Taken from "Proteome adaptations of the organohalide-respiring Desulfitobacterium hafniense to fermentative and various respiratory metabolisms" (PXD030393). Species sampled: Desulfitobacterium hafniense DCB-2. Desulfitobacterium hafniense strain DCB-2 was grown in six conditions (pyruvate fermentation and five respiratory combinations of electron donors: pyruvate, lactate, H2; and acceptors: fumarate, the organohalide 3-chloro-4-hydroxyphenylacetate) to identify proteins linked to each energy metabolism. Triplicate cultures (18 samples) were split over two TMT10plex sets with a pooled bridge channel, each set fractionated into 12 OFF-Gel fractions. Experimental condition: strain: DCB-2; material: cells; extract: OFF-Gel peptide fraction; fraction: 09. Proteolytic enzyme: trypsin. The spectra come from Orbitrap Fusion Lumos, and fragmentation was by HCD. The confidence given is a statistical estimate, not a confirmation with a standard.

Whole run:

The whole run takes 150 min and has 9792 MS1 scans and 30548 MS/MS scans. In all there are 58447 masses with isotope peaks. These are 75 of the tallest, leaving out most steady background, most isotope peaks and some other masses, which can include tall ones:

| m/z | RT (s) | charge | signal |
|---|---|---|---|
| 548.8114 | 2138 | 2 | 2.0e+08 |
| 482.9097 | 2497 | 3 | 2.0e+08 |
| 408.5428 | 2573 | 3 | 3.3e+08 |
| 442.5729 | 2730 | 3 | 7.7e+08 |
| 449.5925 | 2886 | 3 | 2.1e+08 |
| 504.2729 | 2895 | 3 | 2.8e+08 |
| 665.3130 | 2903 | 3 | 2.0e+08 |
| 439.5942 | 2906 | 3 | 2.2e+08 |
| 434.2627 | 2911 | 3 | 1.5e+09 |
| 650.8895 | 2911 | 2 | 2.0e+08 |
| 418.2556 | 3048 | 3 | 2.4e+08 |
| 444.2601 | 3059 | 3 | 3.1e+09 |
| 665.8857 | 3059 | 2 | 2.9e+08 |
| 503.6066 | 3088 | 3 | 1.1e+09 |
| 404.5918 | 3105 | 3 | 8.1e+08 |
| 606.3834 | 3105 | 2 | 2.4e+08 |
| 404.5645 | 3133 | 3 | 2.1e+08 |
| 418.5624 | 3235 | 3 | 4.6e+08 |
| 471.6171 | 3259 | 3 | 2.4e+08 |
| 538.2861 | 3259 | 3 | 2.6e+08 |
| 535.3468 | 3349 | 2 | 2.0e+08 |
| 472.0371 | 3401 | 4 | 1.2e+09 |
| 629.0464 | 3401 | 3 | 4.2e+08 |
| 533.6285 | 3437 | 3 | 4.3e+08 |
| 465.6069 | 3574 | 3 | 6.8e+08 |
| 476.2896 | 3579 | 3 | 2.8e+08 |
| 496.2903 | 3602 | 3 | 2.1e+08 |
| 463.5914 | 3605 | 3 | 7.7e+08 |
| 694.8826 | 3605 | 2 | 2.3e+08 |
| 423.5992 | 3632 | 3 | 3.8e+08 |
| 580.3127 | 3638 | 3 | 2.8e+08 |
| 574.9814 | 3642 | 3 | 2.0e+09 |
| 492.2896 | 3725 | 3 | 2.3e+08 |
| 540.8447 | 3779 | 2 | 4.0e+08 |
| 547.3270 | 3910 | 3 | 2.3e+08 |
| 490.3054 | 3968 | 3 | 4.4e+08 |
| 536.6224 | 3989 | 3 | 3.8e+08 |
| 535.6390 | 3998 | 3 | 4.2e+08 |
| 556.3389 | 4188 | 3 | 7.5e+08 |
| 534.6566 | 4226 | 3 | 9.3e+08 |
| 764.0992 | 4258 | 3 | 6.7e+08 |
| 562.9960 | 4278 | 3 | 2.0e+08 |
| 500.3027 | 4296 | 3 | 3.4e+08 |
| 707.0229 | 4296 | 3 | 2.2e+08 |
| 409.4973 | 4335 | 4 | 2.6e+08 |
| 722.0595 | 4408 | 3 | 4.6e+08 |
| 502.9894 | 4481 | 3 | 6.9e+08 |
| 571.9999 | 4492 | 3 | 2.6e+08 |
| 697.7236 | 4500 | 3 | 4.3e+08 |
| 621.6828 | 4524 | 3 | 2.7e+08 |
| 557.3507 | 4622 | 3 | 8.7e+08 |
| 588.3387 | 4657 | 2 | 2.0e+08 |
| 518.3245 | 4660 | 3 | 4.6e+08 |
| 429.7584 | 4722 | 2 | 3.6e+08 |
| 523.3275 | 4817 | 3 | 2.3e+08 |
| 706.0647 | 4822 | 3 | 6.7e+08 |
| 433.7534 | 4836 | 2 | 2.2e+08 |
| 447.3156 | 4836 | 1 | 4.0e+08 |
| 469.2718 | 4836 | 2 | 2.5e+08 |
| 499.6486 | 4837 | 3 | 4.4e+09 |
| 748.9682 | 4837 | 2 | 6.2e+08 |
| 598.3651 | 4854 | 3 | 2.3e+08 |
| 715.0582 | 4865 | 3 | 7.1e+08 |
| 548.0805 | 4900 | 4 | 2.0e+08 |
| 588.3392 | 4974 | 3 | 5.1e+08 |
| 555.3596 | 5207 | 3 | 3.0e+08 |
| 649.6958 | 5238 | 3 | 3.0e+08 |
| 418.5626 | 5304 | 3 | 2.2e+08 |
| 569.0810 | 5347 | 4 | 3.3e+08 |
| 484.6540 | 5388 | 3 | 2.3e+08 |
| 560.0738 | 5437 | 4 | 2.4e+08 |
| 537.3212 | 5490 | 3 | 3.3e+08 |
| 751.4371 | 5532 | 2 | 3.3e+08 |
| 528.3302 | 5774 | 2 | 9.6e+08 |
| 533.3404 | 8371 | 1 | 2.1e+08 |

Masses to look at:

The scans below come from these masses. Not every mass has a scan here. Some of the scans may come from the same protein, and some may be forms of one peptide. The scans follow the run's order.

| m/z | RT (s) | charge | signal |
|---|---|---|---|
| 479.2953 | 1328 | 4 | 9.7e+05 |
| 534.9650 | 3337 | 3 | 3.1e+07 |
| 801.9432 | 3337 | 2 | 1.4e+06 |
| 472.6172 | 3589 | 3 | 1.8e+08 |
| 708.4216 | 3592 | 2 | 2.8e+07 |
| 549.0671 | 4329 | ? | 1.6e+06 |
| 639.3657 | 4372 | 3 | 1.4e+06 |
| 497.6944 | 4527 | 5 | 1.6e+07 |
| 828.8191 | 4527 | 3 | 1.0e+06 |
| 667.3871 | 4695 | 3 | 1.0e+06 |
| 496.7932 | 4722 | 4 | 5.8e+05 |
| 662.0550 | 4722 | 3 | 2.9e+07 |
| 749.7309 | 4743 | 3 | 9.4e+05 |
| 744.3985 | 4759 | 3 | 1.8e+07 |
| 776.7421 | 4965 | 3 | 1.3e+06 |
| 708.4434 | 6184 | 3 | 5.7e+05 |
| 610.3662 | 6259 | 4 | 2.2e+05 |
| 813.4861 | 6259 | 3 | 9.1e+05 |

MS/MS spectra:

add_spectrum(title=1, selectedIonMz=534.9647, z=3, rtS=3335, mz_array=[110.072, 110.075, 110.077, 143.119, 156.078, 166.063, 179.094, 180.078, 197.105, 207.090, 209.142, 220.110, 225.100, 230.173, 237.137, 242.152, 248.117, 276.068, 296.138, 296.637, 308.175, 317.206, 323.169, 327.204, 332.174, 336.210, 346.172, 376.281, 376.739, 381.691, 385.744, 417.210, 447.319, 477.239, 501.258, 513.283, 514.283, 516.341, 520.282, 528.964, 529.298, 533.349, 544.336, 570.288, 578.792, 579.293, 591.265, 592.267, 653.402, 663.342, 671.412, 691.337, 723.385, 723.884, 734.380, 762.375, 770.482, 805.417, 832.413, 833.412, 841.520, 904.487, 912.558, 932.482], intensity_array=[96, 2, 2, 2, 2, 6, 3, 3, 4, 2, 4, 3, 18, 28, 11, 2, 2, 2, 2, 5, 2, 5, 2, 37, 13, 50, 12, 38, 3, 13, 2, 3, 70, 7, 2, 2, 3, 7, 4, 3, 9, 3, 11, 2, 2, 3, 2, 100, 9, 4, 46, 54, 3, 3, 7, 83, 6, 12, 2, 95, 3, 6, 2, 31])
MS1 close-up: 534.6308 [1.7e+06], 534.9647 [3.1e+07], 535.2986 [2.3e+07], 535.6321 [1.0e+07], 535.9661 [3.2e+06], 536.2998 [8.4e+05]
Call: (tmt)-SC(cam)DVAAVHSAK(tmt) - high, 99%
Protein: LIM zinc-binding domain-containing protein (Dhaf_2541, B8FUF4)
Fragment ions:
mz,ion
592.267,b3
110.072,immonium H
833.412,b6
762.375,b5
447.319,y2
691.337,b4
336.210,y4^2
671.412,y4
376.281,y1
327.204,y4-18^2
932.482,b7
230.173,intact tag
225.100,int. HS
805.417,a6
237.137,int. VH
653.402,y4-18
516.341,y3-18
477.239,b2
734.380,a5
904.487,a7
770.482,y5
317.206,b1
209.142,int. VH-28
197.105,int. HS-28
663.342,a4
376.739,y5-18^2
528.964,precursor-18^3
841.520,y6
579.293,b9^2+i
578.792,b9^2
385.744,y5^2
296.138,int. HSA
207.090,int. HS-18
242.152,int. VAA
276.068,int. C(cam)D
912.558,y7
308.175,int. AVH

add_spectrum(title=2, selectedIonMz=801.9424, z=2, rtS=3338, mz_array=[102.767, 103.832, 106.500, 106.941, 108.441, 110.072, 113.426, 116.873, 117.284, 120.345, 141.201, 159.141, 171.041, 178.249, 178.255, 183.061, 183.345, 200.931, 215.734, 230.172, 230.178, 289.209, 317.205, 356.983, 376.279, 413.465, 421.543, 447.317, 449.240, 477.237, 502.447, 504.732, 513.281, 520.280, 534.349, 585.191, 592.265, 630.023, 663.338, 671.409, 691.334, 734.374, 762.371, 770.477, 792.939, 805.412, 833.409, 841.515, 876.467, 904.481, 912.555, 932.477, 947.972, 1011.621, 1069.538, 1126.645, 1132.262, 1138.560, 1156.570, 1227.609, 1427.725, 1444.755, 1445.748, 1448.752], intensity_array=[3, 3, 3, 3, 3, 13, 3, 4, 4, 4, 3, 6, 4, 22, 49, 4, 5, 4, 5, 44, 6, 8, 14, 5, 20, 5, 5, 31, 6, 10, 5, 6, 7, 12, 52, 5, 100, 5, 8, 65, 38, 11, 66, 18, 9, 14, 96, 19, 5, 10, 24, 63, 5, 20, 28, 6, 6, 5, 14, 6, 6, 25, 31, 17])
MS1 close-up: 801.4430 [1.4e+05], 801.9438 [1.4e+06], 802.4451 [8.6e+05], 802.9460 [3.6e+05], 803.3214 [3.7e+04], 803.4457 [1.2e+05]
The same neutral mass as scan 1, at another charge and at about the same time. Recurring here: that scan's b6, b7, y1, y2, y4, y5, y6 and y7.
Call: (tmt)-SC(cam)DVAAVHSAK(tmt) - high, 99%
Protein: LIM zinc-binding domain-containing protein (Dhaf_2541, B8FUF4)
Fragment ions:
mz,ion
592.265,b3
833.409,b6
762.371,b5
671.409,y4
932.477,b7
534.349,y3
230.172,intact tag
691.334,b4
447.317,y2
1069.538,b8
912.555,y7
376.279,y1
1011.621,y8
841.515,y6
770.477,y5
805.412,a6
317.205,b1
1156.570,b9
110.072,immonium H
734.374,a5
904.481,a7
477.237,b2
792.939,precursor-18^2
663.338,a4
289.209,a1
449.240,a2
1126.645,y9
1227.609,b10
1138.560,b9-18

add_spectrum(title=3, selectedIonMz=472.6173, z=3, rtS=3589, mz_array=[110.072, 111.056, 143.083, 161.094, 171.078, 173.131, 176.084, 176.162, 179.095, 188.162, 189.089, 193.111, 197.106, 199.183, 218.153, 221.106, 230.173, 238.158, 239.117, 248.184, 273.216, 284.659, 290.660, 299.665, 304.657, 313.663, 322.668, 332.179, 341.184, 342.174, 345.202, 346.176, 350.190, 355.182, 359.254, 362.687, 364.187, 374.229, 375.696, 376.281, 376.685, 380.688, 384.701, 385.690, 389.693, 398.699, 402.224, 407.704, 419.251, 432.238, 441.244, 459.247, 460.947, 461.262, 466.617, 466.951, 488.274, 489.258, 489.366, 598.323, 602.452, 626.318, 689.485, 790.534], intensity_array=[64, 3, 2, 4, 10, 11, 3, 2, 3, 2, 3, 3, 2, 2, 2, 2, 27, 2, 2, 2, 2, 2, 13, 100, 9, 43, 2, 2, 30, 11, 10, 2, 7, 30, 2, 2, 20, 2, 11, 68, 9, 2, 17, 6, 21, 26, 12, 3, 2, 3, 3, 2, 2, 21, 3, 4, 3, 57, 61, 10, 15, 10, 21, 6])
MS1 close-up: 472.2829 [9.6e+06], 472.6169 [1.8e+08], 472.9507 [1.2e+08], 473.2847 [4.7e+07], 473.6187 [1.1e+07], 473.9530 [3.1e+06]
Call: (tmt)-DGSHTSIIK(tmt) - high, 99%
Protein: Beta sliding clamp (Dhaf_0002, B8FXW7)
Fragment ions:
mz,ion
376.281,y1
110.072,immonium H
489.366,y2
489.258,b3
313.663,b4^2
355.182,b5-18^2
230.173,intact tag
398.699,b6-18^2
461.262,a3
689.485,y4
364.187,b5^2
602.452,y3
402.224,b2
598.323,a4
626.318,b4
171.078,int. TS-18
345.202,b1
304.657,b4-18^2
790.534,y5
466.951,precursor-18^3+i
161.094,int. TS-28
407.704,b6^2
466.617,precursor-18^3
189.089,int. TS
221.106,int. HT-18
239.117,int. HT
374.229,a2
359.254,y1-17

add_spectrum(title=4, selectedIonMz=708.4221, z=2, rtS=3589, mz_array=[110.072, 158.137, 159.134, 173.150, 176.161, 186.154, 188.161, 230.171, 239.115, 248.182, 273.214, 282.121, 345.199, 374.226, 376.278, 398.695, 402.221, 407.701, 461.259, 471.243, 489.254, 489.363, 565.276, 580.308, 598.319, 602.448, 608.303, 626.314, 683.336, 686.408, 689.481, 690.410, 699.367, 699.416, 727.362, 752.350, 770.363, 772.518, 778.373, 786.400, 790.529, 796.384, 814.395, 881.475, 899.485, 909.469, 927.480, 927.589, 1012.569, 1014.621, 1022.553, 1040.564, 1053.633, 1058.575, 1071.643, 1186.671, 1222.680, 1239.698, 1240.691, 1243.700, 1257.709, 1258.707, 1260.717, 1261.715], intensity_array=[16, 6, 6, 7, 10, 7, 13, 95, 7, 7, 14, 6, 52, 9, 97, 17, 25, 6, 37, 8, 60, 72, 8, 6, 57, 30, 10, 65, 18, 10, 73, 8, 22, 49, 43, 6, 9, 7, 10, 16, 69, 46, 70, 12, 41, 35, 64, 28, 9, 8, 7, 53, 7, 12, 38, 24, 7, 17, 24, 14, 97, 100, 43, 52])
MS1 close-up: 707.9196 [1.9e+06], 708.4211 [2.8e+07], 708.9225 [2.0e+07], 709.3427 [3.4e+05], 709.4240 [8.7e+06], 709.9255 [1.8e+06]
The same neutral mass as scan 3, at another charge and at about the same time. The peaks in common include scan 3's b3, b4, b6^2, y1, y2, y3, y4 and y5.
Call: (tmt)-DGSHTSIIK(tmt) - high, 99%
Protein: Beta sliding clamp (Dhaf_0002, B8FXW7)
Fragment ions:
mz,ion
376.278,y1
230.171,intact tag
689.481,y4
489.363,y2
814.395,b6
790.529,y5
626.314,b4
927.480,b7
489.254,b3
598.319,a4
1040.564,b8
345.199,b1
699.416,precursor-18^2
796.384,b6-18
727.362,b5
899.485,a7
1071.643,y8
461.259,a3
909.469,b7-18
602.448,y3
927.589,y6
402.221,b2
699.367,a5
398.695,b6-18^2
786.400,a6
110.072,immonium H
608.303,b4-18
374.226,a2
1012.569,a8
1014.621,y7
471.243,b3-18
772.518,y5-18
239.115,int. HT
1022.553,b8-18
1053.633,y8-18
282.121,int. GSH
407.701,b6^2

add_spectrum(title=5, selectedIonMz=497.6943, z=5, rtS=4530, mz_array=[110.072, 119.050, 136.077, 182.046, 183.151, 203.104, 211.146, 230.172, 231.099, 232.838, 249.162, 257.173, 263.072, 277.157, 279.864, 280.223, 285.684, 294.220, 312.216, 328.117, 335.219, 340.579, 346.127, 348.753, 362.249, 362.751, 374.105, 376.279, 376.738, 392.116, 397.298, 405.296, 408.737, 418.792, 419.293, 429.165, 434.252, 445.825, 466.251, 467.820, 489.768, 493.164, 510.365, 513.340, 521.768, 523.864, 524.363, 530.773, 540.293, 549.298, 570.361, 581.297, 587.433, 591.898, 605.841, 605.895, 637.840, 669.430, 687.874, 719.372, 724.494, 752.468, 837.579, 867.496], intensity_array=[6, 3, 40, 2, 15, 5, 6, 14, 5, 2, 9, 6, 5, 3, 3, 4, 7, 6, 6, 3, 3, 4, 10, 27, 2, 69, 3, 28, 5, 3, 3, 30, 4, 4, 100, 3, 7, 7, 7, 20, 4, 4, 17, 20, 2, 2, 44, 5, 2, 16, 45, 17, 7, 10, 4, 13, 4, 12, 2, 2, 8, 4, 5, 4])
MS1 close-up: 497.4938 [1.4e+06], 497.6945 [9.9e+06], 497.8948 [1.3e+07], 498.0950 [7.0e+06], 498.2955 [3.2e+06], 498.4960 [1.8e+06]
Call: (tmt)-K(tmt)HIPIYITEDM(ox)VGHK(tmt) - high, 99%
Protein: Small ribosomal subunit protein uS19 (rpsS, B8G1X0)
Fragment ions:
mz,ion
419.293,b3^2
362.751,b2^2
570.361,y3
524.363,b5^2
136.077,immonium Y
376.279,y1
467.820,b4^2
513.340,y2
581.297,y8^2
549.298,y8-64^2
183.151,int. IP-28
230.172,intact tag
605.895,b6^2
669.430,y4
346.127,int. TED
249.162,int. IY-28
724.494,b2
285.684,y3^2
466.251,y6^2
434.252,y6-64^2
587.433,b1
294.220,b1^2
312.216,b4^3
257.173,y2^2
211.146,int. IP
110.072,immonium H
231.099,int. TE
837.579,b3
203.104,int. TE-28
530.773,y7^2
263.072,int. DM(ox)
376.738,y5-64^2
867.496,y6-64
605.841,y9-64^2
752.468,y5-64
637.840,y9^2
493.164,int. TEDM(ox)
408.737,y5^2
335.219,y4^2
374.105,int. EDM(ox)-18
328.117,int. TED-18
277.157,int. IY
279.864,b3^3
392.116,int. EDM(ox)
521.768,y7-18^2
719.372,y10^2

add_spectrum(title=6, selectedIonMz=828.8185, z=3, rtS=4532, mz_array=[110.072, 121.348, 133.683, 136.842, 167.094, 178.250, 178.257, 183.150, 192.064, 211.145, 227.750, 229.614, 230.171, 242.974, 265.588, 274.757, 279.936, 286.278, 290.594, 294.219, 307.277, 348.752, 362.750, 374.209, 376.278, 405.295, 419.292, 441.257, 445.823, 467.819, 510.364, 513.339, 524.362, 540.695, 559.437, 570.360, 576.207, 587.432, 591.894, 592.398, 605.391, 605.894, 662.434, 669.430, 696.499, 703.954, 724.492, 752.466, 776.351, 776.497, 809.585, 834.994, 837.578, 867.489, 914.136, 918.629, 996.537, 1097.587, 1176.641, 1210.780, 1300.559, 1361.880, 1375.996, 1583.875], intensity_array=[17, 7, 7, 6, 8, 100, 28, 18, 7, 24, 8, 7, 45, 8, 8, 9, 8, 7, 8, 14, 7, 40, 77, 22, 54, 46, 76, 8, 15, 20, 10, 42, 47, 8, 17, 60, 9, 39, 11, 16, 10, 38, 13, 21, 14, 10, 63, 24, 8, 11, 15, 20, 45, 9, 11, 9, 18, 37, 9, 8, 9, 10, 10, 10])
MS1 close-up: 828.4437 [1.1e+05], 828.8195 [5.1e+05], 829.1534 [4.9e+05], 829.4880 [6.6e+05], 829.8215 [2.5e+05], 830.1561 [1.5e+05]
The same neutral mass as scan 5, at another charge and at about the same time. Recurring here: scan 5's b3^2, b4^2, b5^2, b6^2, y1, y2, y3 and y4.
Call: (tmt)-K(tmt)HIPIYITEDM(ox)VGHK(tmt) - high, 99%
Protein: Small ribosomal subunit protein uS19 (rpsS, B8G1X0)
Fragment ions:
mz,ion
362.750,b2^2
419.292,b3^2
724.492,b2
570.360,y3
376.278,y1
524.362,b5^2
837.578,b3
230.171,intact tag
513.339,y2
587.432,b1
605.894,b6^2
1097.587,y8-64
752.466,y5-64
211.145,int. IP
374.209,int. PIY
669.430,y4
467.819,b4^2
834.994,b10^2
183.150,int. IP-28
996.537,y7-64
559.437,a1
110.072,immonium H
809.585,a3
696.499,a2
294.219,b1^2
662.434,b7^2
703.954,b8-18^2
1583.875,y12-64
867.489,y6-64
1210.780,b6

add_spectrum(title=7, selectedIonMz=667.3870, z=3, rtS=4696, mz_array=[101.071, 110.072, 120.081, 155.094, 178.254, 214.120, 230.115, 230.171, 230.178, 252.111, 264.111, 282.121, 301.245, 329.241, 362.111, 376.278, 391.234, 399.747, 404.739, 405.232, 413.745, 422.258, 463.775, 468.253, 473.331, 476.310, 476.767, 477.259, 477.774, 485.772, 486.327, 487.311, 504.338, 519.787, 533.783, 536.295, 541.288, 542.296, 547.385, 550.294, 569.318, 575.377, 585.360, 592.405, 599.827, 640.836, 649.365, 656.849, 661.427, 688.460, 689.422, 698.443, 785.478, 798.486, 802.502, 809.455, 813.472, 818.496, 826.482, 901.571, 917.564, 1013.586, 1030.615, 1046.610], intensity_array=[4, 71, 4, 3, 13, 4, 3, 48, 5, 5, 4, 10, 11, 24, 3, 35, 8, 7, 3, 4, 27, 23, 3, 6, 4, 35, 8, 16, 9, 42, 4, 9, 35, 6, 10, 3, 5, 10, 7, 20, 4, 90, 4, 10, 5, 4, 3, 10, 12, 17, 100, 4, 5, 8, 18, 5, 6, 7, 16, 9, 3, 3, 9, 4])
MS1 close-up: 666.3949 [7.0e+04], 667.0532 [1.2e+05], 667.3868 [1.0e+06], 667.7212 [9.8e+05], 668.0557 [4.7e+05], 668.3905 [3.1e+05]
Call: unidentified

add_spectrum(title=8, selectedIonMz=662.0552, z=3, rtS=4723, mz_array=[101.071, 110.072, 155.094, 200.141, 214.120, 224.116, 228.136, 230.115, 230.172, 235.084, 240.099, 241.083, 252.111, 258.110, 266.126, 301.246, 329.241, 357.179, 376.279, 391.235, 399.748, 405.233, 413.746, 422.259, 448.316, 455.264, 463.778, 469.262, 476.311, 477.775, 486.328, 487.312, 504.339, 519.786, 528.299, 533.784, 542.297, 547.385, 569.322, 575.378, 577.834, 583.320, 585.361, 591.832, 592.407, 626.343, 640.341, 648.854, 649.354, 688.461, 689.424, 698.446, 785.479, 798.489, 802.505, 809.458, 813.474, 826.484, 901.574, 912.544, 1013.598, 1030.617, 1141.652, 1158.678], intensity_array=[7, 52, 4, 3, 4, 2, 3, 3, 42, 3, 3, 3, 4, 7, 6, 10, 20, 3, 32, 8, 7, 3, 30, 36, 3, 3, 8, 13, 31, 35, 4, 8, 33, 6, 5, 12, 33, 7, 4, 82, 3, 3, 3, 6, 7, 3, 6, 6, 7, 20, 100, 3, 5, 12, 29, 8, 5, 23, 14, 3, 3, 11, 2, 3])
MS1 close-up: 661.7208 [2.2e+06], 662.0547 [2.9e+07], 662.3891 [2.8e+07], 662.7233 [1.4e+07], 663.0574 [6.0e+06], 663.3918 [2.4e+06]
Call: (tmt)-VFVNHQEVNLAQK(tmt) - high, 99%
Protein: Stage 0 sporulation protein A homolog (Dhaf_2918, B8FYL8)
Fragment ions:
mz,ion
689.424,b4
575.378,b3
110.072,immonium H
230.172,intact tag
477.775,b6^2
542.297,b7^2
504.339,y2
376.279,y1
476.311,b2
413.746,b5^2
802.505,y5
826.484,b5
329.241,b1
688.461,y4
901.574,y6
469.262,b6-17^2
533.784,b7-17^2
798.489,a5
1030.617,y7
301.246,a1
487.312,y2-17
809.458,b5-17
649.354,b9^2+i
101.071,immonium Q
258.110,int. QE
547.385,a3
648.854,b9^2
591.832,b8^2
640.341,b9-17^2
266.126,int. HQ
785.479,y5-17
214.120,int. VN
252.111,int. NH
486.328,y2-18
448.316,a2
228.136,int. NL
240.099,int. QE-18
1158.678,y8
200.141,int. NL-28
230.115,int. QE-28
1013.598,y7-17
405.233,b5-17^2
357.179,int. QEV
583.320,b8-17^2
224.116,int. NH-28
1141.652,y8-17

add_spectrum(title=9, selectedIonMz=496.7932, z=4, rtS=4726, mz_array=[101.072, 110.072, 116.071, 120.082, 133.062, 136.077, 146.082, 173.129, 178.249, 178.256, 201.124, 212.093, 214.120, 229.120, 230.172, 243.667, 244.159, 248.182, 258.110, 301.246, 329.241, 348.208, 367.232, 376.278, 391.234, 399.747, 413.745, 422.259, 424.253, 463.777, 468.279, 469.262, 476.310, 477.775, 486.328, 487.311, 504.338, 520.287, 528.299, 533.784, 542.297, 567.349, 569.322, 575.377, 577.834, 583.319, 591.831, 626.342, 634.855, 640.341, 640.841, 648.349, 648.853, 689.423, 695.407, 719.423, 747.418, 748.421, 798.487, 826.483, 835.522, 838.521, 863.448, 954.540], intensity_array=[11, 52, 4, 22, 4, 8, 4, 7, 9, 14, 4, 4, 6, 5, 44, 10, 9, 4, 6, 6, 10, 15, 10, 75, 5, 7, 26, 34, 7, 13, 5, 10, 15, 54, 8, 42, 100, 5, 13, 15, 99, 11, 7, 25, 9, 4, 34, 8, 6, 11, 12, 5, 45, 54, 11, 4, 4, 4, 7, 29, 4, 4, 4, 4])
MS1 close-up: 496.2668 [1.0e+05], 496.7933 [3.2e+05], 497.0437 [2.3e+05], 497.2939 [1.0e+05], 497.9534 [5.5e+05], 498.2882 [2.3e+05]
Same neutral mass as scan 8, in a different charge state and at about the same time. Shared peaks include scan 8's b5, b5^2, b6^2, b7^2, b8^2, b9^2, y1 and y2.
Call: (tmt)-VFVNHQEVNLAQK(tmt) - high, 99%
Protein: Stage 0 sporulation protein A homolog (Dhaf_2918, B8FYL8)
Fragment ions:
mz,ion
504.338,y2
542.297,b7^2
376.278,y1
689.423,b4
477.775,b6^2
110.072,immonium H
648.853,b9^2
230.172,intact tag
487.311,y2-17
591.831,b8^2
826.483,b5
413.745,b5^2
575.377,b3
120.082,immonium F
476.310,b2
533.784,b7-17^2
640.841,b9-17^2+i
101.072,immonium Q
640.341,b9-17^2
469.262,b6-17^2
329.241,b1
244.159,y2-17^2
486.328,y2-18
798.487,a5
214.120,int. VN
258.110,int. QE
301.246,a1
229.120,int. EV
583.319,b8-17^2
954.540,b6
201.124,int. EV-28

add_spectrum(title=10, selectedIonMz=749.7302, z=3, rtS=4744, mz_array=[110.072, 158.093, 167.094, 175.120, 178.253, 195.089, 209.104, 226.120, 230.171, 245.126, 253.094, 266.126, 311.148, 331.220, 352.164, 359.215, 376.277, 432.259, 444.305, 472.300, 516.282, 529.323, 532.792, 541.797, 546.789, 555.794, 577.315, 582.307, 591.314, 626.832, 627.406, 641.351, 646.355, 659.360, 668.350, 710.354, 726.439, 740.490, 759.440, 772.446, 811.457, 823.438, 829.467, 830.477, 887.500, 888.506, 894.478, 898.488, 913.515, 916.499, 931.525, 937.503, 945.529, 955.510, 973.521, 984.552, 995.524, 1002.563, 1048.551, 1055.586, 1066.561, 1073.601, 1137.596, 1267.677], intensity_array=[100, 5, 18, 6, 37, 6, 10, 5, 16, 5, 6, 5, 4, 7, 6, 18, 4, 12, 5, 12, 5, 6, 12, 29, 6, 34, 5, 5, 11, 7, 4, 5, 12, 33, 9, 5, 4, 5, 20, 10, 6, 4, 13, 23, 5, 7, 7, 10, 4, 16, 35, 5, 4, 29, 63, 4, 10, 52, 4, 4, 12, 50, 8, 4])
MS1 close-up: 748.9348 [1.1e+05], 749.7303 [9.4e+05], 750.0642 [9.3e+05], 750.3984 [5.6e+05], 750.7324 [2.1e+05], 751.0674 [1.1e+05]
Call: no peptide assigned

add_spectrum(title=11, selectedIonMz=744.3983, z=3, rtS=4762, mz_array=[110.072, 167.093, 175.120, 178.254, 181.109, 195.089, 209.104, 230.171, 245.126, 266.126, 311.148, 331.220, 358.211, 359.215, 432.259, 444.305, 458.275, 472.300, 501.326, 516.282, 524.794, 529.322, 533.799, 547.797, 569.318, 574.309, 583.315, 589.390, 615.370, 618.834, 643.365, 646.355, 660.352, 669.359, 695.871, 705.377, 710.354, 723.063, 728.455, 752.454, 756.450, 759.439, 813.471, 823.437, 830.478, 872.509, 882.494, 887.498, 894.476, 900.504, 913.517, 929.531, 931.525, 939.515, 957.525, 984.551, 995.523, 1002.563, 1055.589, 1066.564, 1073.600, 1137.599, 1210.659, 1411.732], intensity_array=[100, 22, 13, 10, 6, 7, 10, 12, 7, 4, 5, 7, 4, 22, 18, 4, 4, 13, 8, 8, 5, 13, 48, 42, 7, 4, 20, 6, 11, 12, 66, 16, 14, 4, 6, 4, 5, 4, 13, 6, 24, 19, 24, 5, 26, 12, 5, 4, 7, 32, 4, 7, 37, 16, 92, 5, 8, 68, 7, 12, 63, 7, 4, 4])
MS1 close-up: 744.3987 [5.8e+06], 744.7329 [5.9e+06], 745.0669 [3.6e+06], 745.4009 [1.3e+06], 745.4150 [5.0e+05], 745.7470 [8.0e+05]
Call: (tmt)-EIGNIGSGHAATALSTM(ox)LSR - high, 99%
Protein: CheC, inhibitor of MCP methylation (Dhaf_4130, B8FTP7)
Fragment ions:
mz,ion
110.072,immonium H
957.525,b8
1002.563,y10-64
643.365,b4
1073.600,y11-64
547.797,b9^2
931.525,y9-64
900.504,b7
830.478,y8-64
813.471,b6
756.450,b5
167.093,int. GH-28
359.215,b1
583.315,b10^2
759.439,y7-64
939.515,b8-18
646.355,y6-64
660.352,b12-18^2
529.322,b3
472.300,b2
728.455,a5
175.120,y1
618.834,b11^2
1066.564,y10
230.171,intact tag
872.509,a7
615.370,a4
209.104,int. HA
995.523,y9
501.326,a3
1137.599,y11
245.126,y2-17
929.531,a8
195.089,int. GH
331.220,a1
894.476,y8
695.871,b13-18^2
181.109,int. HA-28
710.354,y6
882.494,b7-18
823.437,y7
266.126,int. GHA
1210.659,y12-64
444.305,a2
574.309,b10-18^2
669.359,b12^2
723.063,precursor-64^3
358.211,y3-17
1411.732,y15-64
458.275,y4-64

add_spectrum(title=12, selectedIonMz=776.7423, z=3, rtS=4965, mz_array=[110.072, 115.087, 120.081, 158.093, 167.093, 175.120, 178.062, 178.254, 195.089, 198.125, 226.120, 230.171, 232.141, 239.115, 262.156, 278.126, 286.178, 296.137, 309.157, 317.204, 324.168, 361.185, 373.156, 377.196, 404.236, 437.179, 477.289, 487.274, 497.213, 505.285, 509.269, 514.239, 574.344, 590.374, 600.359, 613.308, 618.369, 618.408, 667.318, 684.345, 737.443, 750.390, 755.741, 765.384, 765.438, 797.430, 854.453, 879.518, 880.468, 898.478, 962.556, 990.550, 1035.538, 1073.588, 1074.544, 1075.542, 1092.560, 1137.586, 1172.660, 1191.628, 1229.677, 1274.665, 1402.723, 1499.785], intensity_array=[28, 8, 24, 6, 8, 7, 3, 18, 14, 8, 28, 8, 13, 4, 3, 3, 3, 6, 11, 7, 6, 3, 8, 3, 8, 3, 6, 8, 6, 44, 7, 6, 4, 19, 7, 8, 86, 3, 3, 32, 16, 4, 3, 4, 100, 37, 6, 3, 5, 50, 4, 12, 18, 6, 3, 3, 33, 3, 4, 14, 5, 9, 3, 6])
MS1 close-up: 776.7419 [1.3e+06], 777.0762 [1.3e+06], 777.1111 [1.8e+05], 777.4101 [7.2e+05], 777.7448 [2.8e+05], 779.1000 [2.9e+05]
Call: (tmt)-SSTIFPQM(ox)VGHTIAVH(ox)EGR - fairly high, 90%
Protein: Small ribosomal subunit protein uS19 (rpsS, B8G1X0)
Fragment ions:
mz,ion
765.438,b5
618.369,b4
898.478,y8
505.285,b3
797.430,y7
1092.560,y10
684.345,y6
110.072,immonium H
226.120,int. PQ
120.081,immonium F
590.374,a4
1035.538,y9
737.443,a5
195.089,int. GH
1191.628,y11
232.141,y2
990.550,b7
1274.665,y12-64
404.236,b2
613.308,y5
230.171,intact tag
198.125,int. PQ-28
167.093,int. GH-28
487.274,b3-18
373.156,int. PQM(ox)
600.359,b4-18
175.120,y1
509.269,y9-18^2
317.204,b1
1499.785,y14-64
477.289,a3
497.213,y4-17
1073.588,b8-64
514.239,y4
296.137,int. GHT
158.093,y1-17
324.168,int. AVH(ox)
880.468,y8-18
1229.677,b10-64
962.556,a7
239.115,int. HT
1172.660,b9-64
1075.542,y10-17
1137.586,b8
361.185,y3
667.318,y6-17
1074.544,y10-18
278.126,int. GHT-18
286.178,int. TIA
1402.723,y13-64

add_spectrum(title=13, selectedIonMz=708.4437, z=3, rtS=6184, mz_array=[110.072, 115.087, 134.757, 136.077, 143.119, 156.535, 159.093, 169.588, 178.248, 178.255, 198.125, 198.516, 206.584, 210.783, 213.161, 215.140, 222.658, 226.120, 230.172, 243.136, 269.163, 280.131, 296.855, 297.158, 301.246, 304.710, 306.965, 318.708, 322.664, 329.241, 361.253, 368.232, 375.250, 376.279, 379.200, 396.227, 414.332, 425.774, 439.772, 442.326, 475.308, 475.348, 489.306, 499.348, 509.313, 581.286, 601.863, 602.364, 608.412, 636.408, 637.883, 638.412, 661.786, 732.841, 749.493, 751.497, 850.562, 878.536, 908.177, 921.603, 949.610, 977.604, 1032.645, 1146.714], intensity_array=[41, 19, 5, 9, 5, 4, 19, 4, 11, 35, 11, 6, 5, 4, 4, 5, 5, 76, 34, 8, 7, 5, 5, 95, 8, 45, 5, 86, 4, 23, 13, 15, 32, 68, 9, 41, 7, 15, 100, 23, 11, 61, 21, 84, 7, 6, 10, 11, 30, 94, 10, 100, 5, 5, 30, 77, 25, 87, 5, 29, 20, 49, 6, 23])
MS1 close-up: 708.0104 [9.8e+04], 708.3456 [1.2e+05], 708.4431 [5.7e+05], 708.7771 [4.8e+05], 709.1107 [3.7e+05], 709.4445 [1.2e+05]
Call: (tmt)-VIGHLEVPQAVIYVK(tmt) - high, 99%
Protein: CheC, inhibitor of MCP methylation (Dhaf_4130, B8FTP7)
Fragment ions:
mz,ion
638.412,y3
439.772,b6^2
297.158,int. PQA
636.408,b4
878.536,b6
318.708,b4^2
499.348,b3
751.497,y4
226.120,int. PQ
376.279,y1
475.348,y2
977.604,b7
396.227,int. VPQA
110.072,immonium H
230.172,intact tag
375.250,b5^2
608.412,a4
749.493,b5
921.603,y6
850.562,y5
329.241,b1
442.326,b2
1146.714,y8
489.306,b7^2
949.610,a7
602.364,b9^2+i
198.125,int. PQ-28
601.863,b9^2
136.077,immonium Y
243.136,int. LE
301.246,a1
414.332,a2
509.313,int. PQAVI
1032.645,y7-17
215.140,int. LE-28
213.161,int. VI

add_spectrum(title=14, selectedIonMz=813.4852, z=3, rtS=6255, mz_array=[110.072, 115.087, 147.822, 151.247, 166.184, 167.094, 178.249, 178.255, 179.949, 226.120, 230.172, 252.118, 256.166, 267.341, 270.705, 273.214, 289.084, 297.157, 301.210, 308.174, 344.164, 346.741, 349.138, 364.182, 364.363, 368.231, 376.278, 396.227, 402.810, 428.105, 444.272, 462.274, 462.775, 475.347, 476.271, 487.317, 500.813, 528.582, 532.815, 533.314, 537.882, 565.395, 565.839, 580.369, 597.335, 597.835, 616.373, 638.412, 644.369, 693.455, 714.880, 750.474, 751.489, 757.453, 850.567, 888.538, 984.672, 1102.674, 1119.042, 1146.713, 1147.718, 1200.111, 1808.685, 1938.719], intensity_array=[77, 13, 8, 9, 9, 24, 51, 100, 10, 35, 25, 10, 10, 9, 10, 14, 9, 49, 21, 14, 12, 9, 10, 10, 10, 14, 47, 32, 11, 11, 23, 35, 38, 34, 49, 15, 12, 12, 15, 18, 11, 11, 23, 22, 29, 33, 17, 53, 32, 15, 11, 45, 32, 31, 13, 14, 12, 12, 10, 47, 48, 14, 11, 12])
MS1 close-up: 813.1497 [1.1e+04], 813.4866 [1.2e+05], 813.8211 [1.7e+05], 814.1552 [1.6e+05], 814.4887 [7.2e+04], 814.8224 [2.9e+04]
Compared with scan 13, the neutral mass is about 315.12 Da heavier. The peaks in common include that scan's y1, y2, y3, y5 and y8. Moved by the same mass, divided by the ion's charge: that scan's b1 to 644.369 (b4 here), b2 to 757.453 (b5 here), b4^2 to 476.271 (b7^2 here), b5^2 to 532.815 (b8^2 here), b6^2 to 597.335 (b9^2 here).
Call: (tmt)-APM(ox)VIGHLEVPQAVIYVK(tmt) - high, 99%
Protein: CheC, inhibitor of MCP methylation (Dhaf_4130, B8FTP7)
Fragment ions:
mz,ion
110.072,immonium H
638.412,y3
297.157,int. PQA
476.271,b7^2
1147.718,y8+i
1146.713,y8
376.278,y1
750.474,b6-64
475.347,y2
597.835,b9^2+i
396.227,int. VPQA
644.369,b4
757.453,b5
597.335,b9^2
230.172,intact tag
580.369,b4-64
301.210,b1
533.314,b8^2+i
616.373,a4
693.455,b5-64
532.815,b8^2
273.214,a1
308.174,int. IGH
850.567,y5
344.164,int. PM(ox)V

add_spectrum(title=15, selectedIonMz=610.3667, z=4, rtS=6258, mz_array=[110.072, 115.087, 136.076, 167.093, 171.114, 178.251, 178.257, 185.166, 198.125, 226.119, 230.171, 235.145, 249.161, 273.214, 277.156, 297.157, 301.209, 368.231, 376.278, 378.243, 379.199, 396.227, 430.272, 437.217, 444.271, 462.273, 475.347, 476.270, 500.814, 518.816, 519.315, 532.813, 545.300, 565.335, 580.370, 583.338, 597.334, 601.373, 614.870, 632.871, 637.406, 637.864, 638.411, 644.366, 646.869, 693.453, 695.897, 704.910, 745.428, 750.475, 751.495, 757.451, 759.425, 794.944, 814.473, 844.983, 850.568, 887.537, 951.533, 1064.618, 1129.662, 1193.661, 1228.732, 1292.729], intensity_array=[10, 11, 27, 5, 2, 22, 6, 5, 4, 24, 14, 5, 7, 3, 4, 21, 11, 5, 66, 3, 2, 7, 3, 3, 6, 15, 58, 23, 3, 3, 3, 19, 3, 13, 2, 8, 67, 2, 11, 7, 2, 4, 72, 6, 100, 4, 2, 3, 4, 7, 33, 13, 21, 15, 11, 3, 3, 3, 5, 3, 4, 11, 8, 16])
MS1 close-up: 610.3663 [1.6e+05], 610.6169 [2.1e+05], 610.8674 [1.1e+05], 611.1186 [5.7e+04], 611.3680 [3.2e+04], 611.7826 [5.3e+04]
The same neutral mass as scan 14, in a different charge state and at about the same time. The peaks in common include that scan's b5, b7^2, b8^2, b9^2, y1, y2, y3 and y5.
Call: (tmt)-APM(ox)VIGHLEVPQAVIYVK(tmt) - high, 99%
Protein: CheC, inhibitor of MCP methylation (Dhaf_4130, B8FTP7)
Fragment ions:
mz,ion
646.869,b10^2
638.411,y3
597.334,b9^2
376.278,y1
475.347,y2
751.495,y4
136.076,immonium Y
226.119,int. PQ
476.270,b7^2
297.157,int. PQA
759.425,b12^2
532.813,b8^2
1292.729,b10
794.944,b13^2
230.171,intact tag
757.451,b5
301.209,b1
814.473,b6
1193.661,b9
110.072,immonium H
1228.732,b10-64
249.161,int. IY-28
750.475,b6-64
396.227,int. VPQA
644.366,b4
951.533,b7
637.864,b10-18^2
693.453,b5-64
1129.662,b9-64
198.125,int. PQ-28
277.156,int. IY
850.568,y5
545.300,b3
887.537,b7-64
1064.618,b8
437.217,int. GHLE
273.214,a1
171.114,int. IG
580.370,b4-64

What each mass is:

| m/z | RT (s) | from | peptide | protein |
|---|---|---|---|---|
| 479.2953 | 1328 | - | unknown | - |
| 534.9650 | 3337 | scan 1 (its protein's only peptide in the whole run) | (tmt)-SC(cam)DVAAVHSAK(tmt) | LIM zinc-binding domain-containing protein (B8FUF4) (rests on one peptide) |
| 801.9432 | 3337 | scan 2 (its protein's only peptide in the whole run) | (tmt)-SC(cam)DVAAVHSAK(tmt) | LIM zinc-binding domain-containing protein (B8FUF4) (rests on one peptide) |
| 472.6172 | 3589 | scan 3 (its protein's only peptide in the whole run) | (tmt)-DGSHTSIIK(tmt) | Beta sliding clamp (B8FXW7) (rests on one peptide) |
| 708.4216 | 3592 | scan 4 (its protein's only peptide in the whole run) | (tmt)-DGSHTSIIK(tmt) | Beta sliding clamp (B8FXW7) (rests on one peptide) |
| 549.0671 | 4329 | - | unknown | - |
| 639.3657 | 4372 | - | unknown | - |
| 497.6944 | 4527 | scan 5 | (tmt)-K(tmt)HIPIYITEDM(ox)VGHK(tmt) | rpsS |
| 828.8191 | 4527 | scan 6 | (tmt)-K(tmt)HIPIYITEDM(ox)VGHK(tmt) | rpsS |
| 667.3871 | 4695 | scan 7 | unknown | - |
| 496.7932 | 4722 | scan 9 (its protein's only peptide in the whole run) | (tmt)-VFVNHQEVNLAQK(tmt) | Stage 0 sporulation protein A homolog (B8FYL8) (rests on one peptide) |
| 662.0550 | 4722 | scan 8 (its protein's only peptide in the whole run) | (tmt)-VFVNHQEVNLAQK(tmt) | Stage 0 sporulation protein A homolog (B8FYL8) (rests on one peptide) |
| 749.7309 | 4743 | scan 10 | unknown | - |
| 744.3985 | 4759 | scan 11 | (tmt)-EIGNIGSGHAATALSTM(ox)LSR | CheC, inhibitor of MCP methylation (B8FTP7) |
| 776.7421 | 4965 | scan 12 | (tmt)-SSTIFPQM(ox)VGHTIAVH(ox)EGR | rpsS |
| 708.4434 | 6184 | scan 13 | (tmt)-VIGHLEVPQAVIYVK(tmt) | CheC, inhibitor of MCP methylation (B8FTP7) |
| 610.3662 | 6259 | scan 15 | (tmt)-APM(ox)VIGHLEVPQAVIYVK(tmt) | CheC, inhibitor of MCP methylation (B8FTP7) |
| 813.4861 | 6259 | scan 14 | (tmt)-APM(ox)VIGHLEVPQAVIYVK(tmt) | CheC, inhibitor of MCP methylation (B8FTP7) |

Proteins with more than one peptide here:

- Scans 5, 6 and 12: 2 peptides of Small ribosomal subunit protein uS19 (rpsS, B8G1X0). These scans cover residues 37-70 of its 93 residues.
- Scans 11, 13, 14 and 15: 3 peptides of CheC, inhibitor of MCP methylation (Dhaf_4130, B8FTP7). These scans cover residues 13-32 and 49-66 of its 198 residues.